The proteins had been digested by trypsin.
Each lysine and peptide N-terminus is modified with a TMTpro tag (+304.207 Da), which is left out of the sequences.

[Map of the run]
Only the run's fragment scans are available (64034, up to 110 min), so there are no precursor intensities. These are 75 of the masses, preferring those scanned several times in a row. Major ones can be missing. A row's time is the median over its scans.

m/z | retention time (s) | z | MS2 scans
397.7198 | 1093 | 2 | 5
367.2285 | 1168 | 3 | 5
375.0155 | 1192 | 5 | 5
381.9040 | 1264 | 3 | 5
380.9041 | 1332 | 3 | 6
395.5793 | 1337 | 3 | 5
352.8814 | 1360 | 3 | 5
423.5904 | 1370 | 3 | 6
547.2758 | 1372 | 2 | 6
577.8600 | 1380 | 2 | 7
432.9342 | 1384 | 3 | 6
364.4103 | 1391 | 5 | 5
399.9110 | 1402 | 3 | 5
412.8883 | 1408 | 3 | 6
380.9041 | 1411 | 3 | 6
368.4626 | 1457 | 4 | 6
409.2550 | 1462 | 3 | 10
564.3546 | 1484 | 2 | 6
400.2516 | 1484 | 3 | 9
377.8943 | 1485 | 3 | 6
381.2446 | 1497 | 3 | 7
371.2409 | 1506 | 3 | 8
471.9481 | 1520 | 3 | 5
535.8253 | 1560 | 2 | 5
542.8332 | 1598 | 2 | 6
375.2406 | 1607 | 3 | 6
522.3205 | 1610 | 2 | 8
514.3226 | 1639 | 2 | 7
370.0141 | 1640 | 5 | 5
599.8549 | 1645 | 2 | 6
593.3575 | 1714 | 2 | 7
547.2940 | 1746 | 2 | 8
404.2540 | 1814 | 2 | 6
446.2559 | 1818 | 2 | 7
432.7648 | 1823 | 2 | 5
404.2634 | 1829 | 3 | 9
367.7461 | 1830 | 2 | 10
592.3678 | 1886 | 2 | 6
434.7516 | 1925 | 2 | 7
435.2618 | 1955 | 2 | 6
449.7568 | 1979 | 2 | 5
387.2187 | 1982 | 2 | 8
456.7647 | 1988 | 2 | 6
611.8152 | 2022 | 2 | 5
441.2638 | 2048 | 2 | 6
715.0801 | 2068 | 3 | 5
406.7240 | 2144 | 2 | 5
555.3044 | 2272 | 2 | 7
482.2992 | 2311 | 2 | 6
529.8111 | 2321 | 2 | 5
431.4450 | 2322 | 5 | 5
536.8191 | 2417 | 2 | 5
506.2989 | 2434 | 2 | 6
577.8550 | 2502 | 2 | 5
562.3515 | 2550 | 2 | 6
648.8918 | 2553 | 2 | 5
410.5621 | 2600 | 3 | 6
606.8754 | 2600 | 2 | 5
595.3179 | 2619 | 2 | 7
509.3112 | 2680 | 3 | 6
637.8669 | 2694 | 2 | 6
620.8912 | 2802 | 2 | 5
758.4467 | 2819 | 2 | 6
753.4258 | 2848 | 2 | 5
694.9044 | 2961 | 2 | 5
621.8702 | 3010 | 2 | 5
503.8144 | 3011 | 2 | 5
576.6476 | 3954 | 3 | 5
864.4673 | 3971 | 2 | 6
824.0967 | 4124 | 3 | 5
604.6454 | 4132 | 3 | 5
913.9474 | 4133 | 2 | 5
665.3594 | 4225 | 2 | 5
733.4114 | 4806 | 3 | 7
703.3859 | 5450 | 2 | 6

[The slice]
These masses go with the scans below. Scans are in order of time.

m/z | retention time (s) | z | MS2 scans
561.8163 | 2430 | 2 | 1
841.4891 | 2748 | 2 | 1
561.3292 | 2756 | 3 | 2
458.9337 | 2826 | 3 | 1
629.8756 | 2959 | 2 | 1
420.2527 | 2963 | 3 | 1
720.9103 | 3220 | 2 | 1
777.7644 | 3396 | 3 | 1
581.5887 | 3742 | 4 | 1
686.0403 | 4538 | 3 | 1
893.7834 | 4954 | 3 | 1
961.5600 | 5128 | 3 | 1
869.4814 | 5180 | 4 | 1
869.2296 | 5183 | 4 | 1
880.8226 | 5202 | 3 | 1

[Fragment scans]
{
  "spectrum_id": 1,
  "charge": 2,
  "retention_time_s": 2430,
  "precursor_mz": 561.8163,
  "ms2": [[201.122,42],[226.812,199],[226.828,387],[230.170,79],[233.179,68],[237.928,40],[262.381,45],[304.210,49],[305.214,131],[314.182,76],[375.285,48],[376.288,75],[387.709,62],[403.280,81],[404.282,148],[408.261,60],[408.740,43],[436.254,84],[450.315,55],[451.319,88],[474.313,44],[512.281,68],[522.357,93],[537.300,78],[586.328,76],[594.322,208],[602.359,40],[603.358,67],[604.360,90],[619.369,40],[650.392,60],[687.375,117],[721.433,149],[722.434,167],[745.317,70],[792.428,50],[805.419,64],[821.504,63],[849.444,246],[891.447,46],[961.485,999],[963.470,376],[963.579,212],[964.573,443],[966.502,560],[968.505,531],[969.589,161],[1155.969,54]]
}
Peak annotations: {"586.328": "y6+", "687.375": "y7+", "436.254": "b1+", "537.300": "b2+", "594.322": "b3+", "792.428": "b5+", "849.444": "b6+", "314.182": "y3-NH3+", "512.281": "y5-NH3+", "408.261": "a1+", "305.214": "cleaved tag"}
Sequence: MTGPTGVR
Conf.: 0.98

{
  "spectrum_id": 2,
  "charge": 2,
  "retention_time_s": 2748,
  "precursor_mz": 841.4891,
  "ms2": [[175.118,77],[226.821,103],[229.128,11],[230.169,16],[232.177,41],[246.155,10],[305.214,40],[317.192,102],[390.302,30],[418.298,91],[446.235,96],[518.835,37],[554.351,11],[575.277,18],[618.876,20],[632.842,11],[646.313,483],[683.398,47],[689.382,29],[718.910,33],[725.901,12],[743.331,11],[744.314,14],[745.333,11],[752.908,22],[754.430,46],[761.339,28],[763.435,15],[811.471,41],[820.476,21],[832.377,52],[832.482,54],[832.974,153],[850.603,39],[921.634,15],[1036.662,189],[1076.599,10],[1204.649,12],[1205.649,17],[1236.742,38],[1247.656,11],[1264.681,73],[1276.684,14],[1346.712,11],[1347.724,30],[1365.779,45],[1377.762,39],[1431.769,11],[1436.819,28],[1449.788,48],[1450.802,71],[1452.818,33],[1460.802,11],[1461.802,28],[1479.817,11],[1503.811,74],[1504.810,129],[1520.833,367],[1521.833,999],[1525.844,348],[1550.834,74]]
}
Peak annotations: {"175.118": "y1+", "246.155": "y2+", "317.192": "y3+", "446.235": "y4+", "575.277": "y5+", "646.313": "y6+", "761.339": "y7+", "832.377": "y8+", "1264.681": "y9+", "632.842": "y9++", "418.298": "b1+", "850.603": "b2+", "921.634": "b3+", "1036.662": "b4+", "554.351": "b5++", "1236.742": "b6+", "618.876": "b6++", "1365.779": "b7+", "683.398": "b7++", "1436.819": "b8+", "718.910": "b8++", "754.430": "b9++", "229.128": "y2-NH3+", "743.331": "y7-H2O+", "744.314": "y7-NH3+", "1247.656": "y9-NH3+", "390.302": "a1+", "832.482": "prec-H2O++", "832.974": "prec-NH3++", "305.214": "cleaved tag"}
Sequence: IKADAEEAAR
Conf.: 0.99

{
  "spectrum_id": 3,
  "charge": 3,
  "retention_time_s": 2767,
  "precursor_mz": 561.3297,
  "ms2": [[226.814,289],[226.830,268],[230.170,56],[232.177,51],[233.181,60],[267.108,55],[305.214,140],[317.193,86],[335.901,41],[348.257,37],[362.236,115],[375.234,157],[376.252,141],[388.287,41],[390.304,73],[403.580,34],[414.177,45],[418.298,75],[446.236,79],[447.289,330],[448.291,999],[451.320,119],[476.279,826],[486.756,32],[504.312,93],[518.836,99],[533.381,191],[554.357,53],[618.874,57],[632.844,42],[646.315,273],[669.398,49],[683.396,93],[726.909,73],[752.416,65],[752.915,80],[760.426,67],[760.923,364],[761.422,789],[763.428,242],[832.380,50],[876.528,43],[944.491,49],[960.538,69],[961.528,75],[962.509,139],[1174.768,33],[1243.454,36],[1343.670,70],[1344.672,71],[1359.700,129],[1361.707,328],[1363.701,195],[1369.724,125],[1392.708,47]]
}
Same neutral mass as scan 2, in a different charge state and at about the same time. The peaks in common include scan 2's b5++, b6++, b7++, y3+, y4+, y6+, y8+ and y9++.
Peak annotations: {"317.193": "y3+", "446.236": "y4+", "646.315": "y6+", "832.380": "y8+", "632.844": "y9++", "418.298": "b1+", "518.836": "b4++", "554.357": "b5++", "618.874": "b6++", "683.396": "b7++", "390.304": "a1+", "305.214": "cleaved tag"}
Sequence: IKADAEEAAR
Conf.: 0.90

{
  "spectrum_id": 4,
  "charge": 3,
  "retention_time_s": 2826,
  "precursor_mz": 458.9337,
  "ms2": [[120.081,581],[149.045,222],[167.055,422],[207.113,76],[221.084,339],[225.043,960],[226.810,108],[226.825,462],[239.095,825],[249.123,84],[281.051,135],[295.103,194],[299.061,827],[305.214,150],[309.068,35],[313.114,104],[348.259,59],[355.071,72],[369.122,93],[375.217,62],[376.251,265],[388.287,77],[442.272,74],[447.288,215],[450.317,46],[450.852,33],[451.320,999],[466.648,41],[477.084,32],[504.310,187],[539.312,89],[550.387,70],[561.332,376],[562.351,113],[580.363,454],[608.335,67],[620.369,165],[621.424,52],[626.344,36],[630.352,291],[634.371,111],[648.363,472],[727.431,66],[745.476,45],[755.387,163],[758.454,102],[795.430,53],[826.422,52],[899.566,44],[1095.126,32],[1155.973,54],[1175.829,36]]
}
Peak annotations: {"451.320": "y1+", "580.363": "y2+", "727.431": "y3+", "376.251": "b1+", "447.288": "b2+", "504.310": "b3+", "561.332": "b4+", "648.363": "b5+", "795.430": "b6+", "562.351": "y2-H2O+", "630.352": "b5-H2O+", "348.259": "a1+", "620.369": "a5+", "120.081": "F immonium", "305.214": "cleaved tag"}
Sequence: AAGGSFEK
Conf.: 0.99

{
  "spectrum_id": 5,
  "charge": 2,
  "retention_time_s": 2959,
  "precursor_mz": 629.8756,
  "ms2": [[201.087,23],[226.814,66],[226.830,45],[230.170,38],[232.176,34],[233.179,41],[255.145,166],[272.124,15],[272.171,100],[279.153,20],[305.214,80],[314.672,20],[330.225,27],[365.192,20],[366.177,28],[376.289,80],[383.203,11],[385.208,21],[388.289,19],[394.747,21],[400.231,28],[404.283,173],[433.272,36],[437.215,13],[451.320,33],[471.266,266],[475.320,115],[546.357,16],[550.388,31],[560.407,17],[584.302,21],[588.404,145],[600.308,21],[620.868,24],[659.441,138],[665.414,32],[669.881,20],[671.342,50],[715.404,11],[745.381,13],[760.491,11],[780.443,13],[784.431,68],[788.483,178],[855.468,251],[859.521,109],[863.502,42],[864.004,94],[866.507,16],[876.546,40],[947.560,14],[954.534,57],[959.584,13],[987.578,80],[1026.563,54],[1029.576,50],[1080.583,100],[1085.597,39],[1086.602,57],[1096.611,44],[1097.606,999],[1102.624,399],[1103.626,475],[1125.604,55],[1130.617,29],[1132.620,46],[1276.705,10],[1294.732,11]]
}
Peak annotations: {"272.171": "y2+", "400.231": "y3+", "471.266": "y4+", "600.308": "y5+", "671.342": "y6+", "784.431": "y7+", "855.468": "y8+", "404.283": "b1+", "475.320": "b2+", "588.404": "b3+", "659.441": "b4+", "788.483": "b5+", "859.521": "b6+", "987.578": "b7+", "255.145": "y2-NH3+", "383.203": "y3-NH3+", "376.289": "a1+", "560.407": "a3+", "760.491": "a5+", "959.584": "a7+", "620.868": "prec-H2O++", "272.124": "internal-AEA", "385.208": "internal-ALAE", "305.214": "cleaved tag"}
Sequence: VALAEAQPR
Conf.: 0.99

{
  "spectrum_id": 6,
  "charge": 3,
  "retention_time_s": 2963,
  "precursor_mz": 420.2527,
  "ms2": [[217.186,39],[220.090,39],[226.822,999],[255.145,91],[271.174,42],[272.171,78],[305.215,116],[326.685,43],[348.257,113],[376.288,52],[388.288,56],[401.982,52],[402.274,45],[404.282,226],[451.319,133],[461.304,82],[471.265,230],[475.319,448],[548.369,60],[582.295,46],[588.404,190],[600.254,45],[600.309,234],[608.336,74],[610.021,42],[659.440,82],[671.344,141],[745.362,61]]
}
The same neutral mass as scan 5, at another charge and at about the same time. Shared peaks include scan 5's b1+, b2+, b3+, b4+, y2+, y4+, y5+ and y6+.
Peak annotations: {"272.171": "y2+", "471.265": "y4+", "600.309": "y5+", "671.344": "y6+", "404.282": "b1+", "475.319": "b2+", "588.404": "b3+", "659.440": "b4+", "255.145": "y2-NH3+", "582.295": "y5-H2O+", "376.288": "a1+", "305.215": "cleaved tag"}
Sequence: VALAEAQPR
Conf.: 0.99

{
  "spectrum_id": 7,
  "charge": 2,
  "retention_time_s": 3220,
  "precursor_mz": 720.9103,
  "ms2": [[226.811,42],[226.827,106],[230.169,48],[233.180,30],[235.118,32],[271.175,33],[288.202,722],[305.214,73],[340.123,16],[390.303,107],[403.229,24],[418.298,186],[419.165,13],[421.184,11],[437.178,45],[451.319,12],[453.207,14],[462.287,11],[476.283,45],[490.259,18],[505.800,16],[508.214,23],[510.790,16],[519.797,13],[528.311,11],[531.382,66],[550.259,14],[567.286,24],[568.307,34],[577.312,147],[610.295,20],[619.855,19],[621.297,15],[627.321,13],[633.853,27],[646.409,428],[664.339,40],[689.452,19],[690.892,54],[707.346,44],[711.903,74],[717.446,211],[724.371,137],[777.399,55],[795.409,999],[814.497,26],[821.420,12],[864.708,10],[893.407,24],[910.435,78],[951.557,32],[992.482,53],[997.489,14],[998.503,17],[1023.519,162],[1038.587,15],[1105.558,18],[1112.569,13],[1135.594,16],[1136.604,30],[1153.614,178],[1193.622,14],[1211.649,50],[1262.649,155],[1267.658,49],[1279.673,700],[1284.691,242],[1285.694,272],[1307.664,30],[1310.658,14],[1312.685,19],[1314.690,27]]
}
Peak annotations: {"288.202": "y2+", "403.229": "y3+", "490.259": "y4+", "627.321": "y5+", "724.371": "y6+", "795.409": "y7+", "910.435": "y8+", "1023.519": "y9+", "418.298": "b1+", "531.382": "b2+", "646.409": "b3+", "717.446": "b4+", "814.497": "b5+", "951.557": "b6+", "476.283": "b6++", "1038.587": "b7+", "519.797": "b7++", "1153.614": "b8+", "577.312": "b8++", "633.853": "b9++", "271.175": "y2-NH3+", "610.295": "y5-NH3+", "707.346": "y6-NH3+", "777.399": "y7-H2O+", "893.407": "y8-NH3+", "510.790": "b7-H2O++", "1135.594": "b8-H2O+", "568.307": "b8-H2O++", "390.303": "a1+", "689.452": "a4+", "711.903": "prec-H2O++", "235.118": "internal-PH", "340.123": "internal-HSD", "421.184": "internal-DAPH", "437.178": "internal-PHSD", "453.207": "internal-HSDL", "550.259": "internal-PHSDL", "305.214": "cleaved tag"}
Sequence: ILDAPHSDLR
Conf.: 0.99

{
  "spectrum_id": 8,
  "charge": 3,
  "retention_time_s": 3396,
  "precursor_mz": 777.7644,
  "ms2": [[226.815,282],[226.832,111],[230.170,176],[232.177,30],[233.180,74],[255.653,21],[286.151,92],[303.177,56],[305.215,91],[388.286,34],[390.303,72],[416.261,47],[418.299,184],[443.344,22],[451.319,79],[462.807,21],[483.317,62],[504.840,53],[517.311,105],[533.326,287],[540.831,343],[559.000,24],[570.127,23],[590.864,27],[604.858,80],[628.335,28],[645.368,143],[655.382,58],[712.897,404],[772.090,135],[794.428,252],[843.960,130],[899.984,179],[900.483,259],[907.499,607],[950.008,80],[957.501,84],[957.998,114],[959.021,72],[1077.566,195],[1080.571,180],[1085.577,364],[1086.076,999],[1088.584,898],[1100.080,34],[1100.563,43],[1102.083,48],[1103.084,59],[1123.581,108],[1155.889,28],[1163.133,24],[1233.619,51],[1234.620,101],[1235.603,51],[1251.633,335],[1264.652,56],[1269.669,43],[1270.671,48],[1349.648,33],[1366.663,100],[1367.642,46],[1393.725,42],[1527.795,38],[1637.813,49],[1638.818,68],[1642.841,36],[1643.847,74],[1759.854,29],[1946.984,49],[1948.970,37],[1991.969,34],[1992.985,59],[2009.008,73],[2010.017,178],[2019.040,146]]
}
Peak annotations: {"303.177": "y2+", "416.261": "y3+", "517.311": "y4+", "645.368": "y5+", "907.499": "y7+", "1123.581": "y9+", "1251.633": "y10+", "1366.663": "y11+", "899.984": "y12++", "957.501": "y13++", "418.299": "b1+", "533.326": "b2+", "483.317": "b3++", "540.831": "b4++", "604.858": "b5++", "655.382": "b6++", "712.897": "b7++", "794.428": "b8++", "843.960": "b9++", "286.151": "y2-NH3+", "628.335": "y5-NH3+", "1233.619": "y10-H2O+", "950.008": "b11-NH3++", "390.303": "a1+", "772.090": "prec-NH3+++", "305.215": "cleaved tag", "900.483": "y12++ isotope", "957.998": "y13++ isotope"}
Sequence: LDKDQTDYVQTIQR
Conf.: 0.99

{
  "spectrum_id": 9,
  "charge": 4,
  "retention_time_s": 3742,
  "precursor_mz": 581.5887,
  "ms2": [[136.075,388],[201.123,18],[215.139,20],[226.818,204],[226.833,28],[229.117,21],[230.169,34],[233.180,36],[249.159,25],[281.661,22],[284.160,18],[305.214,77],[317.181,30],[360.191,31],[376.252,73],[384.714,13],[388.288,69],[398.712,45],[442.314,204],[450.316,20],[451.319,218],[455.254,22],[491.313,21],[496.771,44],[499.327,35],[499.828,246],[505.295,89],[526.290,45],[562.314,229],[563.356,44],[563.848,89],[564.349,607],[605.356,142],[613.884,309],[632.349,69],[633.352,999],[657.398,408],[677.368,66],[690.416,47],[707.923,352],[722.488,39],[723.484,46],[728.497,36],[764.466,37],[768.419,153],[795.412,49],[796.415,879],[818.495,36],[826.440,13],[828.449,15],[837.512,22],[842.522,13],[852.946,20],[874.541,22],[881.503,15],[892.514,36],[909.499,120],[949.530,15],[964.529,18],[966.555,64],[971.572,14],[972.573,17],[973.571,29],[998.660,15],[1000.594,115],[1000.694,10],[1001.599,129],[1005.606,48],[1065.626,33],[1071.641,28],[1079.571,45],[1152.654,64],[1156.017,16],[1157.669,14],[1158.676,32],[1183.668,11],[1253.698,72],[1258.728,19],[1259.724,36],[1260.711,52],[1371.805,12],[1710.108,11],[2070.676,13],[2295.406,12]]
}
Peak annotations: {"451.319": "y1+", "442.314": "y2++", "499.828": "y3++", "564.349": "y4++", "613.884": "y5++", "657.398": "y6++", "707.923": "y7++", "764.466": "y8++", "376.252": "b1+", "505.295": "b2+", "562.314": "b3+", "633.352": "b4+", "796.415": "b5+", "909.499": "b6+", "491.313": "y3-NH3++", "1079.571": "b8-H2O+", "605.356": "a4+", "768.419": "a5+", "881.503": "a6+", "201.123": "internal-VE-CO", "215.139": "internal-LT", "229.117": "internal-VE", "136.075": "Y immonium", "305.214": "cleaved tag"}
Sequence: AEGAYLTSVEDKK
Conf.: 0.99

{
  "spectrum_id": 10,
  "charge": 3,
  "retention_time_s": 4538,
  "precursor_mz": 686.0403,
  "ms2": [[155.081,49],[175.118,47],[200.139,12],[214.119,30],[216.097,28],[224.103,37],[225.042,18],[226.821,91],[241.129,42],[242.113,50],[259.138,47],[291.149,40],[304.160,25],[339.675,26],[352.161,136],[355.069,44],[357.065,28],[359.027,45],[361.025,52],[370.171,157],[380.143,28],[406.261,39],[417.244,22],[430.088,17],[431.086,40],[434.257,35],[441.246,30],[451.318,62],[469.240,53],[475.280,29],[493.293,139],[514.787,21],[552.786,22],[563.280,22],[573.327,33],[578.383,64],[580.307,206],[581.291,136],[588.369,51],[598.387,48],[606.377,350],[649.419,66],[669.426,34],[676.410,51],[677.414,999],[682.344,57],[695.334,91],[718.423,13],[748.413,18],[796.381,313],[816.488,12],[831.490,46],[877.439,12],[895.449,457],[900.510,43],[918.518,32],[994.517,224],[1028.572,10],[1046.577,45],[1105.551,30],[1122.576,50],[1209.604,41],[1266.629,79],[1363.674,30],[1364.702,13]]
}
Peak annotations: {"451.318": "y1+", "598.387": "y2+", "669.426": "y3+", "816.488": "y4+", "434.257": "b1+", "581.291": "b2+", "563.280": "b2-H2O+", "406.261": "a1+"}
Sequence: EM[Oxidation]PPPPGVDFAFK
Conf.: 0.90

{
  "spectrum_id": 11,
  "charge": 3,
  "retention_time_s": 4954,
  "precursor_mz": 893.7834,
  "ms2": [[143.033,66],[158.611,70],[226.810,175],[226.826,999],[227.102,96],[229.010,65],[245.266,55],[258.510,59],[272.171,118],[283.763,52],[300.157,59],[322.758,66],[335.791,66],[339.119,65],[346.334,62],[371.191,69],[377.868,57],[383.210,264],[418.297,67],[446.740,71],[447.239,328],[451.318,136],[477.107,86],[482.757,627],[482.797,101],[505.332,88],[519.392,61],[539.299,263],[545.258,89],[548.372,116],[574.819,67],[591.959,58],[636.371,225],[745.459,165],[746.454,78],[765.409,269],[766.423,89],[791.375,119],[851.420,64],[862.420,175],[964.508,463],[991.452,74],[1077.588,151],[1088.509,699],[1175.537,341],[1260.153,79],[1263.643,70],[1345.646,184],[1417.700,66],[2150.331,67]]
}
Peak annotations: {"272.171": "y2+", "791.375": "y6+", "862.420": "y7+", "991.452": "y8+", "1088.509": "y9+", "1175.537": "y10+", "1345.646": "y12+", "418.297": "b1+", "505.332": "b2+", "636.371": "b3+", "765.409": "b4+", "964.508": "b6+", "1077.588": "b7+", "1263.643": "b9+", "371.191": "internal-AIAD"}
Sequence: LSMEQAIADAGLSPEAYQNNPR
Conf.: 0.99

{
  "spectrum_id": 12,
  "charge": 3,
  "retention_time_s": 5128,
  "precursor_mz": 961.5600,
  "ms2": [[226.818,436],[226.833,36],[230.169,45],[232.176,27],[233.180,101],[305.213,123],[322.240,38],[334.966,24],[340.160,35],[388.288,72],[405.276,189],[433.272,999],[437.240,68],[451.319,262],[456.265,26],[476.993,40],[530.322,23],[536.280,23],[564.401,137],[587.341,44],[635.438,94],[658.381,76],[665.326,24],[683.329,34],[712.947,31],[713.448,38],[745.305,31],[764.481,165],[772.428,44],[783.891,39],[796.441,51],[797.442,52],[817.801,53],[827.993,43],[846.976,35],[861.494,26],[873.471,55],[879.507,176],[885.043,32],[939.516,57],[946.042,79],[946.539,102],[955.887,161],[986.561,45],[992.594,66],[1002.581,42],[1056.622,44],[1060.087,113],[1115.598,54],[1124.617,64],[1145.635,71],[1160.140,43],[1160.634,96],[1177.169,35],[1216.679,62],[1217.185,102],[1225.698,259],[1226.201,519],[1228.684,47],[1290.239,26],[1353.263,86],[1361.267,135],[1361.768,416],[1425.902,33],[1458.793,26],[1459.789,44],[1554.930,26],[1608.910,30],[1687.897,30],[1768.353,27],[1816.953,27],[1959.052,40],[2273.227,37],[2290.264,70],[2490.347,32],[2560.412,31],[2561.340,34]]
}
Peak annotations: {"451.319": "y1+", "564.401": "y2+", "635.438": "y3+", "764.481": "y4+", "879.507": "y5+", "992.594": "y6+", "712.947": "y7++", "827.993": "y9++", "1177.169": "y16++", "1225.698": "y17++", "433.272": "b1+", "530.322": "b2+", "587.341": "b3+", "658.381": "b4+", "772.428": "b5+", "873.471": "b6+", "986.561": "b7+", "1115.598": "b8+", "1228.684": "b9+", "946.042": "b12++", "1002.581": "b13++", "1060.087": "b14++", "1124.617": "b15++", "1160.140": "b16++", "1216.679": "b17++", "861.494": "y5-H2O+", "1217.185": "y17-NH3++", "405.276": "a1+", "955.887": "prec-NH3+++", "340.160": "internal-PGAN", "305.213": "cleaved tag", "713.448": "y7++ isotope", "946.539": "b12++ isotope", "1160.634": "b16++ isotope", "1226.201": "y17++ isotope"}
Sequence: QPGANTLELTEKIDEALK
Conf.: 0.99

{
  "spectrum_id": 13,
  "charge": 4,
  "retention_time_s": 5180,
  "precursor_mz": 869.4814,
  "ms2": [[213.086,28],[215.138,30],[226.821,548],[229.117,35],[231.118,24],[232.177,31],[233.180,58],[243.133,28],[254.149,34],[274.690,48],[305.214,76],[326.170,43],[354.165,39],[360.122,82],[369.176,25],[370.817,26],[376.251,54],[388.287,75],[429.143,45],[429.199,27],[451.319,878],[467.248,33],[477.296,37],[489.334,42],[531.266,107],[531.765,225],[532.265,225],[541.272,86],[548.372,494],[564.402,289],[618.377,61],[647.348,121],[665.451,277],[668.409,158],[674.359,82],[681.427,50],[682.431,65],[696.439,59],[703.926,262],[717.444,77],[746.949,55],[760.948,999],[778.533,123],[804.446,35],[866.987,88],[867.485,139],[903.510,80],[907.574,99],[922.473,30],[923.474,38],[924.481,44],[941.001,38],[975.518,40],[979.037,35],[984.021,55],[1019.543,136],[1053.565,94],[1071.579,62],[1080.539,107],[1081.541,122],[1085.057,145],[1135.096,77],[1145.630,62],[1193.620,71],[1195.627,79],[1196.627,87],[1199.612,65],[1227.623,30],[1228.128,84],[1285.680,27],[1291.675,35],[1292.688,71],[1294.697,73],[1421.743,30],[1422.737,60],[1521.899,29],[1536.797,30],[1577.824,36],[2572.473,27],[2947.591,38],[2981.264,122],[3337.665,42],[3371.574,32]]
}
Peak annotations: {"451.319": "y1+", "564.402": "y2+", "665.451": "y3+", "778.533": "y4+", "907.574": "y5+", "376.251": "b1+", "489.334": "b2+", "618.377": "b3+", "717.444": "b4+", "903.510": "b6+", "668.409": "b7++", "703.926": "b8++", "760.948": "b9++", "866.987": "b11++", "984.021": "b13++", "1019.543": "b14++", "1085.057": "b15++", "1227.623": "b18++", "213.086": "internal-PD", "215.138": "internal-LT", "229.117": "internal-EV", "243.133": "internal-LE", "360.122": "internal-PDM[Oxidation]", "429.199": "internal-EGIE", "305.214": "cleaved tag", "867.485": "b11++ isotope", "1228.128": "b18++ isotope"}
Sequence: ALEVADKANPDM[Oxidation]SAMVEGIELTLK via the M+1 peak
Conf.: 0.98

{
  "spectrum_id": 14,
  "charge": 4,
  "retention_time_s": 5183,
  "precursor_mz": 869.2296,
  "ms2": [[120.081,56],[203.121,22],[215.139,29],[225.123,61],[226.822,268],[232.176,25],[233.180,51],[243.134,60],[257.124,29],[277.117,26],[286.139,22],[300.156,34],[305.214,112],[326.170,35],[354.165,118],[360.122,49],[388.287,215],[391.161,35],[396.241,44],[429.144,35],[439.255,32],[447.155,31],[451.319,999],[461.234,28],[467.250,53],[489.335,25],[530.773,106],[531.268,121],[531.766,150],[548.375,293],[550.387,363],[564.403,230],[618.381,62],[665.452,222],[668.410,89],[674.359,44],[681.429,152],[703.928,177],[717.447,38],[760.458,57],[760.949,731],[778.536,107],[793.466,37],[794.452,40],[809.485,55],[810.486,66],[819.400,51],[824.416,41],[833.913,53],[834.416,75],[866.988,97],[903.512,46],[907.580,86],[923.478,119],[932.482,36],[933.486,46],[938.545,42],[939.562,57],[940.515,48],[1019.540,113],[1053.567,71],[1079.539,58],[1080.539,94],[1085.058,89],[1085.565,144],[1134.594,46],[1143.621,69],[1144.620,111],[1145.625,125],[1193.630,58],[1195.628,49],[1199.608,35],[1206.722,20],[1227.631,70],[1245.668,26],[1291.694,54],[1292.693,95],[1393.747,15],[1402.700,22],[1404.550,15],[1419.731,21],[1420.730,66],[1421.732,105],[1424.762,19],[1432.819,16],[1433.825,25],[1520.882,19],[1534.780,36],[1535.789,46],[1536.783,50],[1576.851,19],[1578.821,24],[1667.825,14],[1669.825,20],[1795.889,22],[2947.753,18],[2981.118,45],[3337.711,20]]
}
Peak annotations: none made
Sequence: not identified

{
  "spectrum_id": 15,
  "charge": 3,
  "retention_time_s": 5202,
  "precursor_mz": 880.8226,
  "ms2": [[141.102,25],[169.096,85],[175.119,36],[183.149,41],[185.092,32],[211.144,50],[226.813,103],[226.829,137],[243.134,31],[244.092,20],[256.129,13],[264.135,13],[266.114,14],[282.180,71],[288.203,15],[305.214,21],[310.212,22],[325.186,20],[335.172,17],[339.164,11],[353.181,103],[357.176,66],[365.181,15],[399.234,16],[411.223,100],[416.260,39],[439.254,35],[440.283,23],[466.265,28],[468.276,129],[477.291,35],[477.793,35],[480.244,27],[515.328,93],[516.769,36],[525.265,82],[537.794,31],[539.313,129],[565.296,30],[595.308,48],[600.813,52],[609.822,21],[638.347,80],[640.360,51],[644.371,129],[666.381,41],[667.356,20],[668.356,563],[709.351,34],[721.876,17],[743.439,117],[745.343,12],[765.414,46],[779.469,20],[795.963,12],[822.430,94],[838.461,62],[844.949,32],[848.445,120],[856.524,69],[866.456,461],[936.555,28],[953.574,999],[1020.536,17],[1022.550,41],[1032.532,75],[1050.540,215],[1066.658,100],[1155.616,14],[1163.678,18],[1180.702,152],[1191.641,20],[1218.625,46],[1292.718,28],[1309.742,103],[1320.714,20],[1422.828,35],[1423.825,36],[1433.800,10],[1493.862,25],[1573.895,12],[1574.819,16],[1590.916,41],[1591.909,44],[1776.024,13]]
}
Peak annotations: {"175.119": "y1+", "288.203": "y2+", "416.260": "y3+", "515.328": "y4+", "644.371": "y5+", "743.439": "y6+", "856.524": "y7+", "953.574": "y8+", "477.291": "y8++", "1066.658": "y9+", "1180.702": "y10+", "1309.742": "y11+", "1422.828": "y12+", "1493.862": "y13+", "1590.916": "y14+", "795.963": "y14++", "468.276": "b1+", "539.313": "b2+", "668.356": "b3+", "765.414": "b4+", "866.456": "b5+", "1050.540": "b7+", "1218.625": "b9+", "399.234": "y3-NH3+", "936.555": "y8-NH3+", "1163.678": "y10-NH3+", "1292.718": "y11-NH3+", "1573.895": "y14-NH3+", "848.445": "b5-H2O+", "1032.532": "b7-H2O+", "440.283": "a1+", "640.360": "a3+", "838.461": "a5+", "1022.550": "a7+", "141.102": "internal-PA-CO", "169.096": "internal-PA", "183.149": "internal-LP-CO", "185.092": "internal-PS", "211.144": "internal-LP", "243.134": "internal-LE", "244.092": "internal-EN", "256.129": "internal-SPA", "282.180": "internal-PAL", "310.212": "internal-PLV", "325.186": "internal-NLP", "339.164": "internal-LEN-H2O", "353.181": "internal-PSPA", "357.176": "internal-LEN", "411.223": "internal-PALE", "439.254": "internal-PLVE", "466.265": "internal-PSPAL", "480.244": "internal-PTPSP", "525.265": "internal-PALEN", "595.308": "internal-PSPALE", "638.347": "internal-PALENL", "666.381": "internal-PLVEVQ", "305.214": "cleaved tag", "477.793": "y8++ isotope", "1423.825": "y12+ isotope", "1591.909": "y14+ isotope"}
Sequence: YAEPTPSPALENLPLVEVQIR
Conf.: 0.99

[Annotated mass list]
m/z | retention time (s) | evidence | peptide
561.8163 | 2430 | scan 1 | MTGPTGVR
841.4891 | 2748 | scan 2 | IKADAEEAAR
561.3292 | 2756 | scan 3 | IKADAEEAAR
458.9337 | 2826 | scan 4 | AAGGSFEK
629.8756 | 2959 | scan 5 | VALAEAQPR
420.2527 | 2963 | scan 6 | VALAEAQPR
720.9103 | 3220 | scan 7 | ILDAPHSDLR
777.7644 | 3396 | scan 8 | LDKDQTDYVQTIQR
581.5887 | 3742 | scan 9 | AEGAYLTSVEDKK
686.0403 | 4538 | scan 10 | EM[Oxidation]PPPPGVDFAFK
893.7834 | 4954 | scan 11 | LSMEQAIADAGLSPEAYQNNPR
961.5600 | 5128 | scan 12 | QPGANTLELTEKIDEALK
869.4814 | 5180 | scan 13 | ALEVADKANPDM[Oxidation]SAMVEGIELTLK via the M+1 peak
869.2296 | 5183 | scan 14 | no label
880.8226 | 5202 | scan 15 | YAEPTPSPALENLPLVEVQIR